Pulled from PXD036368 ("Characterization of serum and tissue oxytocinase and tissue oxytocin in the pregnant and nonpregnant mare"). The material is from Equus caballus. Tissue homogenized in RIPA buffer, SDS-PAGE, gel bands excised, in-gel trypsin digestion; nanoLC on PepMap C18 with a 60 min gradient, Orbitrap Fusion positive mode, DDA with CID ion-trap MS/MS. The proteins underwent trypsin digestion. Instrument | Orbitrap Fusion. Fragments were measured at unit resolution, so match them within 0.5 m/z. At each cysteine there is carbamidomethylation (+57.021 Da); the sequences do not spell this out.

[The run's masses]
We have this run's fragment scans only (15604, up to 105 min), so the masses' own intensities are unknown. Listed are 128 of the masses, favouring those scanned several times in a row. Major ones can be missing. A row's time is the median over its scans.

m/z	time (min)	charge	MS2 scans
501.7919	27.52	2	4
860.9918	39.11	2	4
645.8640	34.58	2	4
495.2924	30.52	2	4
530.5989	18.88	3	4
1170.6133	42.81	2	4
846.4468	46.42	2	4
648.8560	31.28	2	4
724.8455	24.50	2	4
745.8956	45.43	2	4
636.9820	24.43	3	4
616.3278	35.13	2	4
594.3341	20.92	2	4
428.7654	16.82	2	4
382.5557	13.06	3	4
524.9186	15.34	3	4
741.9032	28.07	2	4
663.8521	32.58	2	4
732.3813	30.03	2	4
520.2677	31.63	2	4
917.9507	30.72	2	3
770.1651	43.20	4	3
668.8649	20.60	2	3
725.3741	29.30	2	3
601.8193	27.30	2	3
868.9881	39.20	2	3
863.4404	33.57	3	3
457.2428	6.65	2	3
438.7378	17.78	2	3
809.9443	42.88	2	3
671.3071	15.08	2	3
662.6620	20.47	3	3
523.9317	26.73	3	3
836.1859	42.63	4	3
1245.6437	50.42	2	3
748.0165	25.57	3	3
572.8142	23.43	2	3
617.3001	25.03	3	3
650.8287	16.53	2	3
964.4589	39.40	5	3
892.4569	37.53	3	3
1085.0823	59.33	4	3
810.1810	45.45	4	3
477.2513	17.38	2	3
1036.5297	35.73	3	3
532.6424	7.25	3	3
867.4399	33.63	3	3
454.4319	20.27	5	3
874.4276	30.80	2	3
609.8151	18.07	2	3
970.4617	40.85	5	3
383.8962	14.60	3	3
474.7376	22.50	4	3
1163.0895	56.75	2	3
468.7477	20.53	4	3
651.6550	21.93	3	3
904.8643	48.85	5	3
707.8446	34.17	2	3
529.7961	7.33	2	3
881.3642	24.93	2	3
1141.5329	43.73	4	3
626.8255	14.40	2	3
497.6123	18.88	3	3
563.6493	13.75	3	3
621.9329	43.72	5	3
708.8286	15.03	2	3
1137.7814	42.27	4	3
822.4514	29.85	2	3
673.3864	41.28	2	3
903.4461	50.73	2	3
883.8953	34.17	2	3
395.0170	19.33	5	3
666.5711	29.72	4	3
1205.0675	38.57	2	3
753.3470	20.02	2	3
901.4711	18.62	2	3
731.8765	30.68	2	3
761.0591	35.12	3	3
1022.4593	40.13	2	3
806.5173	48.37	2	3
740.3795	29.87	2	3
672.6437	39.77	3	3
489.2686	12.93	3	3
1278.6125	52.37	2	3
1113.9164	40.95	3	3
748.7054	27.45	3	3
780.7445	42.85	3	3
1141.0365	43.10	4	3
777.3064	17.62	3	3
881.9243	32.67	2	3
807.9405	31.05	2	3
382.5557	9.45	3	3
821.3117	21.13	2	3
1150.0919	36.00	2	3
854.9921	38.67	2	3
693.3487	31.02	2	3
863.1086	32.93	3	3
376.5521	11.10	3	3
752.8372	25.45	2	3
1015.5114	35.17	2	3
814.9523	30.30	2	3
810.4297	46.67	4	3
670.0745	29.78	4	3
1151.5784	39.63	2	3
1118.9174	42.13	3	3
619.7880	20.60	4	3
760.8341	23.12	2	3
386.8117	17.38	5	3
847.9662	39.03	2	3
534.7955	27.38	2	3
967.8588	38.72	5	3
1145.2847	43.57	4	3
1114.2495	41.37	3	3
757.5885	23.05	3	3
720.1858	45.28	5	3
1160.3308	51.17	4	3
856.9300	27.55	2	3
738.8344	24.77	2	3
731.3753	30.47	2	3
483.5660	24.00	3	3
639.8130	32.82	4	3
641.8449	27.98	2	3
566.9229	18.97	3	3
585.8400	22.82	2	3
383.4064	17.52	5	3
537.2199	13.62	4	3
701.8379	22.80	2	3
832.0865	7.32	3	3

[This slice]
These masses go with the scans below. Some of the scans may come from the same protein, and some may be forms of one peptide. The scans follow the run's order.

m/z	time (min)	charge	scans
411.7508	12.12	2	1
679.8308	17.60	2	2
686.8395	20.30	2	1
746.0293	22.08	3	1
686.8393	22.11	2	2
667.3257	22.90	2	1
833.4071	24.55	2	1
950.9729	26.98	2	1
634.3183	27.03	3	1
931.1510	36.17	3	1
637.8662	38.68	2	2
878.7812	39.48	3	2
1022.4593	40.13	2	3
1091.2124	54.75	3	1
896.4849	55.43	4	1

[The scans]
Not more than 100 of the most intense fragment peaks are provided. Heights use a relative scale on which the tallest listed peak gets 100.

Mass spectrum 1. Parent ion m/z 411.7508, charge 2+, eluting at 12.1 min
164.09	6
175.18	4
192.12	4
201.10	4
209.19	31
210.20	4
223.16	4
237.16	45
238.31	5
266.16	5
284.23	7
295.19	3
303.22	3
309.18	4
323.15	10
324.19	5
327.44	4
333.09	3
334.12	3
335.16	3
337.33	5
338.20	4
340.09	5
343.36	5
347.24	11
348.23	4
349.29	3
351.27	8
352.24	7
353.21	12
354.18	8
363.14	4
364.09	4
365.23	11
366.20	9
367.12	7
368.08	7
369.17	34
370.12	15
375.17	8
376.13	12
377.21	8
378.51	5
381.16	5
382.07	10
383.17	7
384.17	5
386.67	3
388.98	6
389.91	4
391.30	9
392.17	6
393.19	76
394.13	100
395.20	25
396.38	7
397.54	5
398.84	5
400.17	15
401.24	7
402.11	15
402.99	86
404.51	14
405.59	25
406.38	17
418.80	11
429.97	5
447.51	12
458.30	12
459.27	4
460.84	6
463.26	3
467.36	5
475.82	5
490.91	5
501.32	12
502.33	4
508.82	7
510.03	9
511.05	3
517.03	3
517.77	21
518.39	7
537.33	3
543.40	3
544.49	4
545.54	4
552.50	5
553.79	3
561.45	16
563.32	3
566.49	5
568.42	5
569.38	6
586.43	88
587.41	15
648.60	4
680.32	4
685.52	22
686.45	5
Likeliest peptide: HVQGILR
Confidence: 0.45
Alternative assignments: HVQLLGR, 0.10; another sequence or form, 0.45
Different peptides fit this precursor.
Source protein: Small nuclear ribonucleoprotein G (SNRPG, A0A5F5PUN8), if the peptide is right
Ion assignments (first sequence):
175.18  y1
458.30  y4
586.43  y5
685.52  y6
237.16  b2
365.23  b3
569.38  y5-NH3
347.24  b3-H2O
209.19  a2
402.99  precursor-H2O++
459.27  y4 13C
587.41  y5 13C
686.45  y6 13C

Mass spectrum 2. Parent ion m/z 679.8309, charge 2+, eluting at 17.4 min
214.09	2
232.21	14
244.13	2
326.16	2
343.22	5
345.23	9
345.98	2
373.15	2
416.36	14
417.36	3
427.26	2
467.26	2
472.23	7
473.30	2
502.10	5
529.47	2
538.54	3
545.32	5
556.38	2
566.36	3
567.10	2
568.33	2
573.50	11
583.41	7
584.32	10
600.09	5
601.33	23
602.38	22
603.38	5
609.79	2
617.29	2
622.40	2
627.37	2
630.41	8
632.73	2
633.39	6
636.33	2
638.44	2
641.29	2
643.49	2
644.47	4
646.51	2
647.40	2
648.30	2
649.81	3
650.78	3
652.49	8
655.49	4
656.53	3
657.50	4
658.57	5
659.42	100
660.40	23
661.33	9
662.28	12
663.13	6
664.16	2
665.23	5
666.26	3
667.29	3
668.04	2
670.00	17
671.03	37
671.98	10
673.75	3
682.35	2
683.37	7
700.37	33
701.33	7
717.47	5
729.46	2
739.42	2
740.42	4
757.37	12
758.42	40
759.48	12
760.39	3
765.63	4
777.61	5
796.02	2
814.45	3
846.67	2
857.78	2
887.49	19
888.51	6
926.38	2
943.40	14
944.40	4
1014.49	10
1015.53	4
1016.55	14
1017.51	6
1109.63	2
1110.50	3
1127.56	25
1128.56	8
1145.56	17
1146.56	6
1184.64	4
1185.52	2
Likeliest peptide: VNEEEVGGEALGR
Confidence: 0.99
Alternative assignments: none close
Source protein: Hemoglobin subunit beta (HBB, P02062) (or a close relative)
Ion assignments:
232.21  y2
345.23  y3
416.36  y4
545.32  y5
602.38  y6
659.42  y7
758.42  y8
887.49  y9
1016.55  y10
1145.56  y11
573.50  y11++
630.41  y12++
343.22  b3
472.23  b4
601.33  b5
700.37  b6
757.37  b7
814.45  b8
943.40  b9
1014.49  b10
1127.56  b11
1184.64  b12
641.29  y7-H2O
326.16  b3-NH3
682.35  b6-H2O
683.37  b6-NH3
739.42  b7-H2O
926.38  b9-NH3
1110.50  b11-NH3
584.32  b5-NH3 or y6-H2O
671.03  precursor-H2O++
417.36  y4 13C
473.30  b4 13C
603.38  y6 13C
660.40  y7 13C
701.33  b6 13C
759.48  y8 13C
888.51  y9 13C
944.40  b9 13C
1015.53  b10 13C
1017.51  y10 13C
1146.56  y11 13C
1185.52  b12 13C

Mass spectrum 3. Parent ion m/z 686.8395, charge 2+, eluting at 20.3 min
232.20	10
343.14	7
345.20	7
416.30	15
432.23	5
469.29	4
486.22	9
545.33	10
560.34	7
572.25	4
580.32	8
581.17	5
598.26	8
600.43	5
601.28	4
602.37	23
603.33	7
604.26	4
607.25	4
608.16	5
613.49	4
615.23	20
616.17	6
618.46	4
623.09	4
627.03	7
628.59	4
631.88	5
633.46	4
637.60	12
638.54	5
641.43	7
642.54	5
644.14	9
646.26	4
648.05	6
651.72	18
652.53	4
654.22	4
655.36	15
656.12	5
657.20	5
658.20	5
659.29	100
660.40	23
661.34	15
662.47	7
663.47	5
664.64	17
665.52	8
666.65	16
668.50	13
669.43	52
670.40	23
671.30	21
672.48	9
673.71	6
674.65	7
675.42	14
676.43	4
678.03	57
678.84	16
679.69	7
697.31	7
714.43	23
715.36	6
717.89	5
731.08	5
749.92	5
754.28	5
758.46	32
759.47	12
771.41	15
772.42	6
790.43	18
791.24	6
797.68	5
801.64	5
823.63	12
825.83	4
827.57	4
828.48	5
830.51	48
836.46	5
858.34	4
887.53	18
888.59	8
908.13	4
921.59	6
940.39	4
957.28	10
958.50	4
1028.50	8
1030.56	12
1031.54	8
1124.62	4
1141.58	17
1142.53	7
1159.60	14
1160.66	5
Likeliest peptide: VNEEEIGGEALGR
Confidence: 0.99
Alternative assignments: none close
Source protein: a variant or close relative of Hemoglobin subunit beta (HBB, P02062)
Ion assignments:
232.20  y2
345.20  y3
416.30  y4
545.33  y5
602.37  y6
659.29  y7
1030.56  y10
1159.60  y11
637.60  y12++
343.14  b3
714.43  b6
771.41  b7
828.48  b8
1028.50  b10
1141.58  b11
641.43  y7-H2O
697.31  b6-NH3
940.39  b9-NH3
1124.62  b11-NH3
678.03  precursor-H2O++
603.33  y6 13C
660.40  y7 13C
715.36  b6 13C
1031.54  y10 13C
1160.66  y11 13C

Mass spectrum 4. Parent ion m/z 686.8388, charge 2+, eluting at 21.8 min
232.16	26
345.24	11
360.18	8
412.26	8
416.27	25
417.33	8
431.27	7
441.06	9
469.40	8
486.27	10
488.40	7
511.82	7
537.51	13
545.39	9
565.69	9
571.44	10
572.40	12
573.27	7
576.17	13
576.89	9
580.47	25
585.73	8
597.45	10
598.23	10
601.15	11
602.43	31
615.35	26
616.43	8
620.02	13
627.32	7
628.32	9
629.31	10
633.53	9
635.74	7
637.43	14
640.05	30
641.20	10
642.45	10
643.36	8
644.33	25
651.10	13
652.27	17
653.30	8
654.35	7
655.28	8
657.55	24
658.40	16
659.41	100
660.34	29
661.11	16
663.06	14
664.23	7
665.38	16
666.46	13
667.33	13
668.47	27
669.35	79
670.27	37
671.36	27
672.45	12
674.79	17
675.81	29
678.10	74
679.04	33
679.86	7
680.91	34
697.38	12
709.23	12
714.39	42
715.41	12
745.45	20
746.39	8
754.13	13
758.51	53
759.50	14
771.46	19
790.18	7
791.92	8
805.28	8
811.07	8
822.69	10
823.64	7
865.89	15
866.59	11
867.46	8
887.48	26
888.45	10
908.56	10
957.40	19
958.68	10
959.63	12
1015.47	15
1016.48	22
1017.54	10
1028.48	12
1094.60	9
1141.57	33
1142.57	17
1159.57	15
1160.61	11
The same precursor as scan 3, but 2 min later. Shared peaks include that scan's y2, y3, y4, y5, y6, y7, y11 and y12++.
Likeliest peptide: VNEEEIGGEALGR
Confidence: 0.99
Alternative assignments: none close
Source protein: a variant or close relative of Hemoglobin subunit beta (HBB, P02062)
Ion assignments:
232.16  y2
345.24  y3
416.27  y4
545.39  y5
602.43  y6
659.41  y7
1159.57  y11
580.47  y11++
637.43  y12++
714.39  b6
771.46  b7
957.40  b9
1028.48  b10
1141.57  b11
697.38  b6-NH3
678.10  precursor-H2O++
417.33  y4 13C
660.34  y7 13C
715.41  b6 13C
1160.61  y11 13C

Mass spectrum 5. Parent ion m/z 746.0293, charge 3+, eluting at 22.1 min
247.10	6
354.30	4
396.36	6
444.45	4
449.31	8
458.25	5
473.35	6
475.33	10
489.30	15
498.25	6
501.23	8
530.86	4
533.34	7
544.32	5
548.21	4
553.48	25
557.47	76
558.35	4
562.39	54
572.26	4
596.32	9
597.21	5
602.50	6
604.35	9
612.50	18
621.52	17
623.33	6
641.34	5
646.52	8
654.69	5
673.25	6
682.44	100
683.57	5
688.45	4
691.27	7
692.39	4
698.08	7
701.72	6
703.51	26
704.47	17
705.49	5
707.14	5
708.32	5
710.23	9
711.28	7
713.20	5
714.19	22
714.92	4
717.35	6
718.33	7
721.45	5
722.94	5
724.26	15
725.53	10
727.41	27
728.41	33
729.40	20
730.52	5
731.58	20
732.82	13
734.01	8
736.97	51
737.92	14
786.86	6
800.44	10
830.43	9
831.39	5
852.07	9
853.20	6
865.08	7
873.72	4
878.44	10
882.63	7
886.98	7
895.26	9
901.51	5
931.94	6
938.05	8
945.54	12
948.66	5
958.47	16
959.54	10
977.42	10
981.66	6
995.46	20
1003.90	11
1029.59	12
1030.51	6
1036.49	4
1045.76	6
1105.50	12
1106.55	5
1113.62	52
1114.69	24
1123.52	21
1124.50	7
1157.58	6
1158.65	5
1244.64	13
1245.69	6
Likeliest peptide: ETGTEHSPGVQPADVEEVVQK
Confidence: 0.99
Alternative assignments: none close
Source protein: Mth938 domain-containing protein (AAMDC, A0A9L0SVG1)
Ion assignments:
473.35  y4
830.43  y7
945.54  y8
1113.62  y10
557.47  y10++
621.52  y11++
1003.90  y19++
995.46  b10
498.25  b10++
1123.52  b11
562.39  b11++
646.52  b13++
931.94  b18++
981.66  b19++
612.50  y11-H2O++
724.26  b7-H2O
878.44  b9-H2O
977.42  b10-H2O
489.30  b10-H2O++
1105.50  b11-H2O
553.48  b11-H2O++
831.39  y7 13C
1114.69  y10 13C
1124.50  b11 13C

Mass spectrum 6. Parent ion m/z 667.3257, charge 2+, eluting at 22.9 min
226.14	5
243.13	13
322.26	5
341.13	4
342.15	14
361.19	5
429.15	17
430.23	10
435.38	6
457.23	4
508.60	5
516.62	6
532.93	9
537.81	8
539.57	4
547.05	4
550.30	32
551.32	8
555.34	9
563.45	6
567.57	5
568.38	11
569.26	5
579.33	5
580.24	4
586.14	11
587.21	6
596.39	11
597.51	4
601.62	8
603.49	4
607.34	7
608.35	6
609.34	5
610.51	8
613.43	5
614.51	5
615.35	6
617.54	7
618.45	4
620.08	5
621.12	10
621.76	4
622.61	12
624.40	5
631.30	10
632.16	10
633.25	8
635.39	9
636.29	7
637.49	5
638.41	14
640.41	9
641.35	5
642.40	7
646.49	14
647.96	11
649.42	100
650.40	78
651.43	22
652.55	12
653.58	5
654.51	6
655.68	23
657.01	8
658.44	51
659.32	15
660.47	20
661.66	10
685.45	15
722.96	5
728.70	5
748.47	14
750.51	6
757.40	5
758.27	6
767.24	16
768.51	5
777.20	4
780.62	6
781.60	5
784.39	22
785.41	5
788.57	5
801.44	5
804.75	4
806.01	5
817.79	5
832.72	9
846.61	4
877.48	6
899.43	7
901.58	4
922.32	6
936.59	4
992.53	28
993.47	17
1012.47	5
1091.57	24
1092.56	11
Likeliest peptide: NQVDEVVDIM[+15.9949]R
Confidence: 0.99
Alternative assignments: none close
Source protein: Vesicle associated membrane protein 3 (VAMP3, A0A5F5PIH7)
Ion assignments:
322.26  y2
435.38  y3
550.30  y4
649.42  y5
748.47  y6
877.48  y7
992.53  y8
1091.57  y9
243.13  b2
342.15  b3
457.23  b4
586.14  b5
685.45  b6
784.39  b7
899.43  b8
1012.47  b9
226.14  b2-NH3
429.15  a4
658.44  precursor-H2O++
551.32  y4 13C
785.41  b7 13C
993.47  y8 13C
1092.56  y9 13C

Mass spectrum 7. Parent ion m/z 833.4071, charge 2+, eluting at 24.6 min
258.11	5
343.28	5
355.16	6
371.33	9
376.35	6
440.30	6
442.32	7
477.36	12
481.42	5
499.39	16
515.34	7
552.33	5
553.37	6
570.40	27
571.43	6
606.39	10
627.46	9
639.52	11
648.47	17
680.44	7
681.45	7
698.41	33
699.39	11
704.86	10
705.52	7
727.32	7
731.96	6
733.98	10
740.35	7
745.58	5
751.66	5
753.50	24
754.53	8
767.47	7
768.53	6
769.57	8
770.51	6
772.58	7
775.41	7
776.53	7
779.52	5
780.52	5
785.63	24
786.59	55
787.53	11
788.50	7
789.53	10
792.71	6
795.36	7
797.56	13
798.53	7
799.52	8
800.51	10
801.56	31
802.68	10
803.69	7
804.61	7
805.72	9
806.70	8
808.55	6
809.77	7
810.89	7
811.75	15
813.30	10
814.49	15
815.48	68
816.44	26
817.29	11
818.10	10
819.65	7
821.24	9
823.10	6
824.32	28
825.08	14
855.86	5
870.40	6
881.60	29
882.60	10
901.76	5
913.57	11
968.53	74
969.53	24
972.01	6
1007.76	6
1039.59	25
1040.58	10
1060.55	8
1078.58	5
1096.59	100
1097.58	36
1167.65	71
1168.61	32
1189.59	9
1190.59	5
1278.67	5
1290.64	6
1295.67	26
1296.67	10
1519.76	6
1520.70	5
Likeliest peptide: ADALQAGASQFETSAAK
Confidence: 0.99
Alternative assignments: none close
Source protein: Vesicle associated membrane protein 3 (VAMP3, A0A5F5PIH7)
Ion assignments:
376.35  y4
477.36  y5
606.39  y6
753.50  y7
881.60  y8
968.53  y9
1039.59  y10
1096.59  y11
1167.65  y12
1295.67  y13
648.47  y13++
704.86  y14++
258.11  b3
371.33  b4
499.39  b5
570.40  b6
627.46  b7
698.41  b8
913.57  b10
1060.55  b11
1189.59  b12
1290.64  b13
1519.76  b16
1078.58  y11-H2O
1278.67  y13-NH3
639.52  y13-H2O++
481.42  b5-H2O
552.33  b6-H2O
553.37  b6-NH3
680.44  b8-H2O
767.47  b9-H2O
343.28  a4
824.32  precursor-H2O++
571.43  b6 13C
699.39  b8 13C
754.53  y7 13C
882.60  y8 13C
969.53  y9 13C
1040.58  y10 13C
1097.58  y11 13C
1168.61  y12 13C
1190.59  b12 13C
1296.67  y13 13C
1520.70  b16 13C

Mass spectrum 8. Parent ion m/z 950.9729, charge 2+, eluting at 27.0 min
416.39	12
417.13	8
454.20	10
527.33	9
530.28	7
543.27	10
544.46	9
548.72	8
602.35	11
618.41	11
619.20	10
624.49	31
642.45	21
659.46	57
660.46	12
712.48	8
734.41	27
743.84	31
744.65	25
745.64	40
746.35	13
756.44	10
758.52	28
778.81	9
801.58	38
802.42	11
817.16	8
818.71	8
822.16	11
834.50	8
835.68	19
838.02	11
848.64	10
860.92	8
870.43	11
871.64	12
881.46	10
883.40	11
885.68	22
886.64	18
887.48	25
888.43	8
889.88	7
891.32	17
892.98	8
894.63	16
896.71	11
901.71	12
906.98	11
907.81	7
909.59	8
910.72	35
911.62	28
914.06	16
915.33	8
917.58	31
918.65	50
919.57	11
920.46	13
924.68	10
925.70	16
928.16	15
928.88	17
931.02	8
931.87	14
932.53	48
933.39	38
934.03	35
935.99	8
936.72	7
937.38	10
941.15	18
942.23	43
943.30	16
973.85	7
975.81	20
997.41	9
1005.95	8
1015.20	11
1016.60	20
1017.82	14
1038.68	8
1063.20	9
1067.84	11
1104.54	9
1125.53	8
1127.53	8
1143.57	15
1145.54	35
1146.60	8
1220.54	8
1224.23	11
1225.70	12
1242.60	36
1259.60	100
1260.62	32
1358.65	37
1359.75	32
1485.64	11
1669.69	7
Compared with scan 2, this peptide measures about 542.28 Da heavier. Shared peaks include that scan's y4, y6, y7, y8, y9, y10 and y11. Moved by the same mass: that scan's b5 to 1143.57 (b9 here), b6 to 1242.60 (b10 here), b9 to 1485.64 (b13 here), b11 to 1669.69 (b15 here).
Likeliest peptide: LWDKVNEEEVGGEALGR
Confidence: 0.99
Alternative assignments: none close
Source protein: Hemoglobin subunit beta (HBB, P02062) (or a close relative)
Ion assignments:
416.39  y4
602.35  y6
659.46  y7
758.52  y8
887.48  y9
1016.60  y10
1145.54  y11
1259.60  y12
1358.65  y13
801.58  y15++
894.63  y16++
543.27  b4
642.45  b5
756.44  b6
1143.57  b9
1242.60  b10
1485.64  b13
1669.69  b15
527.33  y5-H2O
870.43  y9-NH3
1127.53  y11-H2O
997.41  b8-NH3
1125.53  b9-H2O
743.84  y14++ or b13++
942.23  precursor-H2O++
660.46  y7 13C
888.43  y9 13C
1146.60  y11 13C
1260.62  y12 13C
1359.75  y13 13C

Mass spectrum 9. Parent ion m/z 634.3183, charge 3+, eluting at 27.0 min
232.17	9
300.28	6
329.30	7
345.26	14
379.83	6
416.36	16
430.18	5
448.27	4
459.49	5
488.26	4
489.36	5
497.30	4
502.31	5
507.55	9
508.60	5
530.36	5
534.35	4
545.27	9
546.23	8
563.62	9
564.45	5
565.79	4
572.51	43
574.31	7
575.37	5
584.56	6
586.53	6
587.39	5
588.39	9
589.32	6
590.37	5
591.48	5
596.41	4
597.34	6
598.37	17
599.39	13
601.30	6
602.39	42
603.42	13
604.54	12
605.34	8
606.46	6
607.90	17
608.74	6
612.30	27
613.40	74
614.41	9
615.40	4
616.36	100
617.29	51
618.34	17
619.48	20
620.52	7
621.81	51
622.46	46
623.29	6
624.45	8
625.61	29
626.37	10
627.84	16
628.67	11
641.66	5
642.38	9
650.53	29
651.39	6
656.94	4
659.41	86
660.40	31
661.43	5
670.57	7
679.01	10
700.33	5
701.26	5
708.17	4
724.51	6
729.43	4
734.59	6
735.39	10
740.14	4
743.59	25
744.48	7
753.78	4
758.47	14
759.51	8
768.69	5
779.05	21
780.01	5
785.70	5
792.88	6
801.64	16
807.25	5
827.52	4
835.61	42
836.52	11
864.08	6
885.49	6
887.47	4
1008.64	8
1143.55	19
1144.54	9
The same neutral mass as scan 8, at another charge and at about the same time. Recurring here: scan 8's b5, b9, y4, y6, y7, y8, y9 and y15++.
Likeliest peptide: LWDKVNEEEVGGEALGR
Confidence: 0.99
Alternative assignments: none close
Source protein: Hemoglobin subunit beta (HBB, P02062) (or a close relative)
Ion assignments:
232.17  y2
345.26  y3
416.36  y4
545.27  y5
602.39  y6
659.41  y7
758.47  y8
379.83  y8++
887.47  y9
801.64  y15++
300.28  b2
642.38  b5
885.49  b7
1143.55  b9
572.51  b9++
621.81  b10++
650.53  b11++
679.01  b12++
743.59  b13++
779.05  b14++
835.61  b15++
864.08  b16++
624.45  b5-H2O
603.42  y6 13C
660.40  y7 13C
759.51  y8 13C
1144.54  b9 13C

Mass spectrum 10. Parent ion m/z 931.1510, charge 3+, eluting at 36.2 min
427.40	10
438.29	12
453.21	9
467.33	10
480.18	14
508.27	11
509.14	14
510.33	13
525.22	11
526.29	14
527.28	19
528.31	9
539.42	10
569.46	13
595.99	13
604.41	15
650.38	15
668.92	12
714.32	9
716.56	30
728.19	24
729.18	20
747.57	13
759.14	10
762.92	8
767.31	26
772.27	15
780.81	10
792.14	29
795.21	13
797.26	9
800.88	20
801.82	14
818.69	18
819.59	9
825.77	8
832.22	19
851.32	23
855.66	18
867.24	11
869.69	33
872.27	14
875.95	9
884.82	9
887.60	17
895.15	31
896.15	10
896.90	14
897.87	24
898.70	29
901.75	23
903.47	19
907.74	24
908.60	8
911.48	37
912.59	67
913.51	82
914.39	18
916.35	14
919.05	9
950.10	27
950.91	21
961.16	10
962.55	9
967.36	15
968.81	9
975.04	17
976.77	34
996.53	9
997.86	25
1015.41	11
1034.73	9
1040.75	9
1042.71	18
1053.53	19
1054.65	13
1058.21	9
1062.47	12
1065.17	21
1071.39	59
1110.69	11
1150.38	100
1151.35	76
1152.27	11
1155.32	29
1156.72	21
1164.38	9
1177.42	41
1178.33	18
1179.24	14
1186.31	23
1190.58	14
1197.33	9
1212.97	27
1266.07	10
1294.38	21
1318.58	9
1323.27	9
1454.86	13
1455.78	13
Likeliest peptide: RLGALSGAGALGLATYGAHGAQFPDAYGK picked at isotope +1
Confidence: 0.99
Alternative assignments: none close
Source protein: Transmembrane protein 256 (TMEM256, A0A9L0QZ29)
Ion assignments:
438.29  y4
650.38  y6
797.26  y7
996.53  y9
1053.53  y10
1190.58  y11
1318.58  y13
912.59  y18++
1197.33  y25++
569.46  b13++
800.88  b18++
869.69  b19++
997.86  b22++
1071.39  b23++
1177.42  b25++
1212.97  b26++
1294.38  b27++
595.99  y11++ or b14-H2O++
792.14  y15++ or b18-H2O++
1054.65  y10 13C

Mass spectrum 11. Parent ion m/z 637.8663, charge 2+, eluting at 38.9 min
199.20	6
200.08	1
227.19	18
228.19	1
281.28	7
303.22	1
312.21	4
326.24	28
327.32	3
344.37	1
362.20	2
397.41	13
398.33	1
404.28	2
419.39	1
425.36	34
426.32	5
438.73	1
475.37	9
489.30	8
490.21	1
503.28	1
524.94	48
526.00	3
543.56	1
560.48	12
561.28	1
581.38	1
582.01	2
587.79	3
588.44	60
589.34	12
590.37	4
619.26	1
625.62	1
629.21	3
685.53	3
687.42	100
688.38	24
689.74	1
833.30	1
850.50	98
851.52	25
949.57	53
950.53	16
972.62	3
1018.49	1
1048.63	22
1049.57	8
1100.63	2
Likeliest peptide: LLVVYPWTQR
Confidence: 0.99
Alternative assignments: none close
Source protein: Hemoglobin subunit beta (HBB, P02062) (or a close relative)
Ion assignments:
303.22  y2
404.28  y3
590.37  y4
687.42  y5
850.50  y6
949.57  y7
475.37  y7++
1048.63  y8
524.94  y8++
227.19  b2
326.24  b3
425.36  b4
588.44  b5
685.53  b6
972.62  b8
1100.63  b9
199.20  a2
397.41  a4
560.48  a5
426.32  b4 13C
589.34  b5 13C
688.38  y5 13C
851.52  y6 13C
950.53  y7 13C
1049.57  y8 13C

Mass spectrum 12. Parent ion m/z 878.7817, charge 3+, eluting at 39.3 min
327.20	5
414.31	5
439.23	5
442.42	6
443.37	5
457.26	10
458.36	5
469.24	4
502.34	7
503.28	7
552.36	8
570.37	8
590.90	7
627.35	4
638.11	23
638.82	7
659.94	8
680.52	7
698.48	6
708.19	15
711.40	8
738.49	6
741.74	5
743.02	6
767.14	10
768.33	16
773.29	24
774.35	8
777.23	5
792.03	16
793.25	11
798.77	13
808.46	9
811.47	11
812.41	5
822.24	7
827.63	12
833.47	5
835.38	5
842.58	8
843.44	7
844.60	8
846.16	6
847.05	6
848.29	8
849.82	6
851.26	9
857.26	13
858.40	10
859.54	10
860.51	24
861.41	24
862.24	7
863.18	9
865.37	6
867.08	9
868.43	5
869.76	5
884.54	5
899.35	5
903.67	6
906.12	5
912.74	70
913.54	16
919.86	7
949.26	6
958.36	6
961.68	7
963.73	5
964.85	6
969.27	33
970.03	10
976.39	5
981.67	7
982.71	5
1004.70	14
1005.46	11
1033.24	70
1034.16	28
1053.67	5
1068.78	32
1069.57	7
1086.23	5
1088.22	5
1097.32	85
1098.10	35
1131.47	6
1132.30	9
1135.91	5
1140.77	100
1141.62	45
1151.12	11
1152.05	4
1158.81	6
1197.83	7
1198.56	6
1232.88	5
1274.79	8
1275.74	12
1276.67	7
Likeliest peptide: LGALSGAGALGLATYGAHGAQFPDAYGK
Confidence: 0.99
Alternative assignments: none close
Source protein: Transmembrane protein 256 (TMEM256, A0A9L0QZ29)
Ion assignments:
792.03  y15++
827.63  y16++
912.74  y18++
969.27  y19++
1004.70  y20++
1033.24  y21++
1068.78  y22++
1097.32  y23++
1140.77  y24++
798.77  y25+++
442.42  b5
570.37  b7
627.35  b8
698.48  b9
811.47  b10
868.43  b11
981.67  b12
552.36  b7-H2O or y16+++
812.41  b10 13C
982.71  b12 13C

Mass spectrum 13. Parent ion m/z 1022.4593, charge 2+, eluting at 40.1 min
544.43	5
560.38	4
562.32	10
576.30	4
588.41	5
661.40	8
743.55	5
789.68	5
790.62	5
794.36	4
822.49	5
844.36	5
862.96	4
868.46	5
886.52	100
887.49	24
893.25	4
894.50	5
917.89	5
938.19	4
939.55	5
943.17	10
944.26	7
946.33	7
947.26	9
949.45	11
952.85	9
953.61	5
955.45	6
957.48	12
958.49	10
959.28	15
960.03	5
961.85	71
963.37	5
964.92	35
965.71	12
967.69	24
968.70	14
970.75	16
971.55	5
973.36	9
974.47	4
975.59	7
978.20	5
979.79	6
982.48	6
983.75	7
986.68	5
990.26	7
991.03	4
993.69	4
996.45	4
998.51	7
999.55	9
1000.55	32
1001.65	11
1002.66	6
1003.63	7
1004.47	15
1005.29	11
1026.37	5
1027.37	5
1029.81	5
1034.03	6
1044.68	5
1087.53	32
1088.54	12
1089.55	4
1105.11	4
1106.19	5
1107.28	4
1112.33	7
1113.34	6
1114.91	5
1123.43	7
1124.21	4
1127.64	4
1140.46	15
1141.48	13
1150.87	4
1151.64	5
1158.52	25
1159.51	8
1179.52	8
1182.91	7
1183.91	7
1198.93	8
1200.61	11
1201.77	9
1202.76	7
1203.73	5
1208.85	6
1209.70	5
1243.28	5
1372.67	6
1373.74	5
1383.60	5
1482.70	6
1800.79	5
Likeliest peptide: FFDS[+27.9949]FGDLSNPGAVM[+15.9949]GNPK
Confidence: 0.75
Alternative assignments: another sequence or form, 0.25
Source protein: Hemoglobin subunit beta (HBB, P02062) (or a close relative), if the peptide is right
Ion assignments:
562.32  y5
661.40  y6
886.52  y9
1000.55  y10
1087.53  y11
1200.61  y12
1372.67  y14
844.36  b7
957.48  b8
1158.52  b10
1383.60  b13
1482.70  b14
1800.79  b17
868.46  y9-H2O
982.48  y10-H2O
1026.37  b9-H2O
1140.46  b10-H2O
887.49  y9 13C
1001.65  y10 13C
1088.54  y11 13C
1159.51  b10 13C
1201.77  y12 13C
1373.74  y14 13C

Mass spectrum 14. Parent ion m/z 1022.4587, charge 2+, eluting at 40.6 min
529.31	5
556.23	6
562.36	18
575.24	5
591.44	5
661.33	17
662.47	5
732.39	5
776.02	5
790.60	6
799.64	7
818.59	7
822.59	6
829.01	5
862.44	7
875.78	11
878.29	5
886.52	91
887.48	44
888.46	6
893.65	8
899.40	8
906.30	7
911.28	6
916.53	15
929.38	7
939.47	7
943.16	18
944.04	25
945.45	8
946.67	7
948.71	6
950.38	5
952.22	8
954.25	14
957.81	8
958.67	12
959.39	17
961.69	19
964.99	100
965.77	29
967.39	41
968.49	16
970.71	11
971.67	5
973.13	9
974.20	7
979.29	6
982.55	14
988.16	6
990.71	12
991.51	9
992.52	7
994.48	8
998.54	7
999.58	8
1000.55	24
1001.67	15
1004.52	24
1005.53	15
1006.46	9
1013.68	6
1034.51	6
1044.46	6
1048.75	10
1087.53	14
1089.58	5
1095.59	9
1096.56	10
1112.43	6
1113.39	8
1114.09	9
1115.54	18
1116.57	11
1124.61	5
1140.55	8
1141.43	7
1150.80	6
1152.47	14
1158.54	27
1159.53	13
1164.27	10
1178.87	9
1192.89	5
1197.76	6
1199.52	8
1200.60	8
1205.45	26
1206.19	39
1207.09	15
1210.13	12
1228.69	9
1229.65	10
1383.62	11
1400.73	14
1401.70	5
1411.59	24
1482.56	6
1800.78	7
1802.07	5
Likeliest peptide: FFDSFGDLS[+27.9949]NPGAVM[+15.9949]GNPK
Confidence: 0.85
Alternative assignments: another sequence or form, 0.15
Source protein: Hemoglobin subunit beta (HBB, P02062) (or a close relative)
Ion assignments:
562.36  y5
661.33  y6
732.39  y7
886.52  y9
1000.55  y10
1115.54  y11
1228.69  y12
1400.73  y14
929.38  b8
1044.46  b9
1158.54  b10
1383.62  b13
1482.56  b14
1800.78  b17
982.55  y10-H2O
1140.55  b10-H2O
1013.68  precursor-H2O++
662.47  y6 13C
887.48  y9 13C
1001.67  y10 13C
1116.57  y11 13C
1159.53  b10 13C
1401.70  y14 13C

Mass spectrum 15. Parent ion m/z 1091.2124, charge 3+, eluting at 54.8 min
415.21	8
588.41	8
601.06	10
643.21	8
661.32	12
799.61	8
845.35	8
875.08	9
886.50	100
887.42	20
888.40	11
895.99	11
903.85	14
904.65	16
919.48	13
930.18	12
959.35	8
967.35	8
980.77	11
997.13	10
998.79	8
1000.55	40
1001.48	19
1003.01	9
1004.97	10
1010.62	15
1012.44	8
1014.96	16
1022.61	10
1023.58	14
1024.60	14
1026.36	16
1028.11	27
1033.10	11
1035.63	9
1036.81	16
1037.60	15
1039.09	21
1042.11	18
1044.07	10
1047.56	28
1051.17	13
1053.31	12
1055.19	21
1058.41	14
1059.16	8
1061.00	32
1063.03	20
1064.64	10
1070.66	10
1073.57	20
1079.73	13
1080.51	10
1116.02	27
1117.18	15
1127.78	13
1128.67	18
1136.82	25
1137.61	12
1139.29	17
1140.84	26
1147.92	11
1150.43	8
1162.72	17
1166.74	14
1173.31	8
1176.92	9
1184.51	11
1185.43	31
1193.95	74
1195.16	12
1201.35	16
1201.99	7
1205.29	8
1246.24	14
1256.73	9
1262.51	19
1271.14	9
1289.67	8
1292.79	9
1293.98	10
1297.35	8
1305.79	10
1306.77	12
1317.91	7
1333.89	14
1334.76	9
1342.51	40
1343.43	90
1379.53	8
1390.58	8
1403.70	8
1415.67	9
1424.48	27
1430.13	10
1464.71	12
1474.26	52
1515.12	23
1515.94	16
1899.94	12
Relative to scan 14, the neutral mass is about 1227.71 Da heavier. The peaks in common include that scan's y6, y9 and y10.
Likeliest peptide: LLVVYPWTQRFFDSFGDLSNPGAVM[+15.9949]GNPK
Confidence: 0.99
Alternative assignments: none close
Source protein: Hemoglobin subunit beta (HBB, P02062) (or a close relative)
Ion assignments:
415.21  y4
661.32  y6
886.50  y9
1000.55  y10
601.06  y12++
1150.43  y21++
1201.35  y22++
1293.98  y23++
1342.51  y24++
1424.48  y25++
588.41  b5
1256.73  b10
1403.70  b11
1899.94  b15
1036.81  b17++
1136.82  b19++
1193.95  b20++
643.21  y6-H2O
1127.78  b19-H2O++
1297.35  b23-H2O++
887.42  y9 13C
1001.48  y10 13C

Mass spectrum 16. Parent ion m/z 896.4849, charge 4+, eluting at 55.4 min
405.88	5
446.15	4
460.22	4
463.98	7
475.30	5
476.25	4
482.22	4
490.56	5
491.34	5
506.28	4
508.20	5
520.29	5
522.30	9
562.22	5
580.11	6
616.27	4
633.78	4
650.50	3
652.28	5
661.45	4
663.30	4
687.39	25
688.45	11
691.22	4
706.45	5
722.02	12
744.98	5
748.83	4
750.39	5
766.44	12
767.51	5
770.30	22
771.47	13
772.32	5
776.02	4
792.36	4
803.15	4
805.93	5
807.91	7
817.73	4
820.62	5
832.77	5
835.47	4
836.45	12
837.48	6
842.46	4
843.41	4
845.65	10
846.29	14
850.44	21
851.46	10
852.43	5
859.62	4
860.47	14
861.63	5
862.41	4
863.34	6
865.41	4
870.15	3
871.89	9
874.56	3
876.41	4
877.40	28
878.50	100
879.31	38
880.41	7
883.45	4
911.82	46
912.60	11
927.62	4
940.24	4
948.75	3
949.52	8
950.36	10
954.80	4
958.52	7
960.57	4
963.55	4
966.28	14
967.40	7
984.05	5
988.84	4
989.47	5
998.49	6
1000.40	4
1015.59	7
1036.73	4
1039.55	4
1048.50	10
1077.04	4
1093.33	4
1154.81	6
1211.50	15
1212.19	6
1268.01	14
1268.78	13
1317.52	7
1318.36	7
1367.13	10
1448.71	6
Likeliest peptide: AAVLALWDKVNEEEVGGEALGRLLVVYPWTQR picked at isotope +1
Confidence: 0.65
Alternative assignments: AAVLALWDKVN[+0.9840]EEEVGGEALGRLLVVYPWTQR, 0.10; another sequence or form, 0.25
The 1 Da shift has two readings: isotope or deamidation.
Source protein: Hemoglobin subunit beta (HBB, P02062) (or a close relative), if the peptide is right
Ion assignments (first sequence):
687.39  y5
850.44  y6
949.52  y7
1048.50  y8
836.45  y14++
770.30  b22+++
1211.50  b23++
1268.01  b24++
845.65  b24+++
878.50  b25+++
1367.13  b26++
911.82  b26+++
966.28  b27+++
688.45  y5 13C
851.46  y6 13C

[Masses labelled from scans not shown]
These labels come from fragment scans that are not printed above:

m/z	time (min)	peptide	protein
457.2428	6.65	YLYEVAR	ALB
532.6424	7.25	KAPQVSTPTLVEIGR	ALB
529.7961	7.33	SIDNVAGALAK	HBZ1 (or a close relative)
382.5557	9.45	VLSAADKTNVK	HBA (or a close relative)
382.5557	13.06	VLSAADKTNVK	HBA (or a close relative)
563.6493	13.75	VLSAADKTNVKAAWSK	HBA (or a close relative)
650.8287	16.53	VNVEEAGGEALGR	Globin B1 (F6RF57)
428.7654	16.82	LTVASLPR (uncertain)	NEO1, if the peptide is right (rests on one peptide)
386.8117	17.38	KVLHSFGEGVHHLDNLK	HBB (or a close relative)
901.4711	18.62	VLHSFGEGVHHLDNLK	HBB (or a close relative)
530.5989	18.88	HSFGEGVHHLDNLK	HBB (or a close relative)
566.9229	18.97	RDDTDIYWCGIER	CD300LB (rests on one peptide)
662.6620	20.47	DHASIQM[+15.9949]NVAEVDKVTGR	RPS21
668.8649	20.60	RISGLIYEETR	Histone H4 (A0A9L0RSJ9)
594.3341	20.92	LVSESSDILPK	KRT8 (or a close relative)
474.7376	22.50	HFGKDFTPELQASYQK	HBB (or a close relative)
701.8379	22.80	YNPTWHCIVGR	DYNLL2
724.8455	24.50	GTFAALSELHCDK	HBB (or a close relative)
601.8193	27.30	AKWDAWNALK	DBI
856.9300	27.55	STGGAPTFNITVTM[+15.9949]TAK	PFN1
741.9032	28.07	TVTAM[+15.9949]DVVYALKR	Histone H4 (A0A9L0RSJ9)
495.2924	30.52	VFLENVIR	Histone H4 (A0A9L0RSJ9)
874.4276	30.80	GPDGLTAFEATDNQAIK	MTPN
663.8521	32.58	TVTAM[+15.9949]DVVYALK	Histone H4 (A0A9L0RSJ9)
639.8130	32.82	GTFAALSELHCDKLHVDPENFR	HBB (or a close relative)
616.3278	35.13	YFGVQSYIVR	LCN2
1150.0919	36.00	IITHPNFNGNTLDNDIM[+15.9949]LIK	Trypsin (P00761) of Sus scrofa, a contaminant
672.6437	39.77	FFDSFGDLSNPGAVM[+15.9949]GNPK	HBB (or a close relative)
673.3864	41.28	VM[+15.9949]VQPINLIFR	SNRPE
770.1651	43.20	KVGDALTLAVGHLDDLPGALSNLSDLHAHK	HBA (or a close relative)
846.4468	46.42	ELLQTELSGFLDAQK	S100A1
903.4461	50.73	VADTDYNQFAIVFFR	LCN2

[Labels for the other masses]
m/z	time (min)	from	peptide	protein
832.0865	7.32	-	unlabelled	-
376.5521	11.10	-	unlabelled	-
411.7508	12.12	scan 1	HVQGILR (only a guess)	SNRPG, if the peptide is right
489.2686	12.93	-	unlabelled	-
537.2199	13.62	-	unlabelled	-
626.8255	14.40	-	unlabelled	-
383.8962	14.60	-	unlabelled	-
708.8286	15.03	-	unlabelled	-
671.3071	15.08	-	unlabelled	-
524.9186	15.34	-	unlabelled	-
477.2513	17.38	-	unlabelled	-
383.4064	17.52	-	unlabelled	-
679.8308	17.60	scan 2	VNEEEVGGEALGR	HBB (or a close relative)
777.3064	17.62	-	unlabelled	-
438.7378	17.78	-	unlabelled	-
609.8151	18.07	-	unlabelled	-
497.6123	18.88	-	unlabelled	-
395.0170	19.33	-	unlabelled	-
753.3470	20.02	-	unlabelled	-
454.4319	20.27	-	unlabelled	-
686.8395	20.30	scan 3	VNEEEIGGEALGR	a variant or close relative of HBB
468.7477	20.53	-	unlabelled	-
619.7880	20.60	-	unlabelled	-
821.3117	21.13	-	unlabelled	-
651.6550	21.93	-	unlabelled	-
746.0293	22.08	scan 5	ETGTEHSPGVQPADVEEVVQK	AAMDC
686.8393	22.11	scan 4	VNEEEIGGEALGR	a variant or close relative of HBB
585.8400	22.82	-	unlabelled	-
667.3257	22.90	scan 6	NQVDEVVDIM[+15.9949]R	VAMP3
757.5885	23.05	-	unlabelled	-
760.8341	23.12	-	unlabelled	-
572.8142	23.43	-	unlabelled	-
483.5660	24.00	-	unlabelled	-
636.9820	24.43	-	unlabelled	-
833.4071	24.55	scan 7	ADALQAGASQFETSAAK	VAMP3
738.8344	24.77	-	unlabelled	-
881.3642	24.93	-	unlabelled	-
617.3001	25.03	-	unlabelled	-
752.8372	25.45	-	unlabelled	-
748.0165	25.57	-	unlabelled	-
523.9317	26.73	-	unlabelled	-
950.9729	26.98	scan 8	LWDKVNEEEVGGEALGR	HBB (or a close relative)
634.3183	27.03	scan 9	LWDKVNEEEVGGEALGR	HBB (or a close relative)
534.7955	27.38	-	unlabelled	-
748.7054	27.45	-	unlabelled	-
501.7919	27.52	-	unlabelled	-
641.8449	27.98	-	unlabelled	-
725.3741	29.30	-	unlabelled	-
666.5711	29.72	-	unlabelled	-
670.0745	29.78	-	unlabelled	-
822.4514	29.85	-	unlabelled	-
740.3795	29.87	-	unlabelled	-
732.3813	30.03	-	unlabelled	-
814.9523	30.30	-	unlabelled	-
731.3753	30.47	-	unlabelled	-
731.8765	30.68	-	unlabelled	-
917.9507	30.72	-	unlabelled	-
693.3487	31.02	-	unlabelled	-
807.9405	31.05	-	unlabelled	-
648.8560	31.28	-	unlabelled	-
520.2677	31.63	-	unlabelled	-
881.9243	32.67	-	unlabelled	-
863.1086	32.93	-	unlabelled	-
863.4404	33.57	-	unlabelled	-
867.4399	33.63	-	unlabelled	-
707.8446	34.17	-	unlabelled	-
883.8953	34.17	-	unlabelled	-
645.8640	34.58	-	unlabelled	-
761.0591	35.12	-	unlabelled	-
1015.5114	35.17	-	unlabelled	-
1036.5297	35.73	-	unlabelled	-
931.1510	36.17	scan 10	RLGALSGAGALGLATYGAHGAQFPDAYGK picked at isotope +1	TMEM256
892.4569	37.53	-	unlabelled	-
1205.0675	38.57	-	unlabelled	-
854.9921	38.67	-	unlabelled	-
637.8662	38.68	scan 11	LLVVYPWTQR	HBB (or a close relative)
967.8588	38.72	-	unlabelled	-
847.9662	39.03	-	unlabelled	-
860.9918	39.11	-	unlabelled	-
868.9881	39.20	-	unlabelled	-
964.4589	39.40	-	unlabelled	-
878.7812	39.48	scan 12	LGALSGAGALGLATYGAHGAQFPDAYGK	TMEM256
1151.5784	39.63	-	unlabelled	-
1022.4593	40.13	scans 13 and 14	FFDSFGDLS[+27.9949]NPGAVM[+15.9949]GNPK	HBB (or a close relative)
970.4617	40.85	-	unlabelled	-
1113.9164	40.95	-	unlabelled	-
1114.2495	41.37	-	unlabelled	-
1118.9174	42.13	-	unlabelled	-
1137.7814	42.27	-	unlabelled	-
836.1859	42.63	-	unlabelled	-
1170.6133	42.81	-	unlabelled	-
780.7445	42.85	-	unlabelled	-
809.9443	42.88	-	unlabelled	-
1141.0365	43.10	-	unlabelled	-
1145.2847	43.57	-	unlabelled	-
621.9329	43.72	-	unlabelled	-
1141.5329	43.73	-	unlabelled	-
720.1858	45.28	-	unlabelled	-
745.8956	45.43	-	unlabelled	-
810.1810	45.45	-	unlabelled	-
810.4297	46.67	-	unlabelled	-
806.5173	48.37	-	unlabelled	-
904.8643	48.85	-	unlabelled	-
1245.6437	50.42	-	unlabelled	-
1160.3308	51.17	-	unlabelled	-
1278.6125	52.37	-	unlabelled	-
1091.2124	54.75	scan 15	LLVVYPWTQRFFDSFGDLSNPGAVM[+15.9949]GNPK	HBB (or a close relative)
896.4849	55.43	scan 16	AAVLALWDKVNEEEVGGEALGRLLVVYPWTQR picked at isotope +1 (uncertain)	HBB (or a close relative), if the peptide is right
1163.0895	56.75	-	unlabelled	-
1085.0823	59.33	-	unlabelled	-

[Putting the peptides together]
- Scans 2, 3, 4, 8, 9, 11, 14 and 15: 6 peptides of Hemoglobin subunit beta (HBB, P02062) or of its close relatives. Scans 13 and 16 may belong here too.
- Scans 6 and 7: 2 peptides of Vesicle associated membrane protein 3 (VAMP3, A0A5F5PIH7). These scans cover residues 24-34 and 54-70 of its 103 residues.
- Scans 10 and 12: 2 peptides of Transmembrane protein 256 (TMEM256, A0A9L0QZ29). These scans cover residues 34-62 of its 137 residues.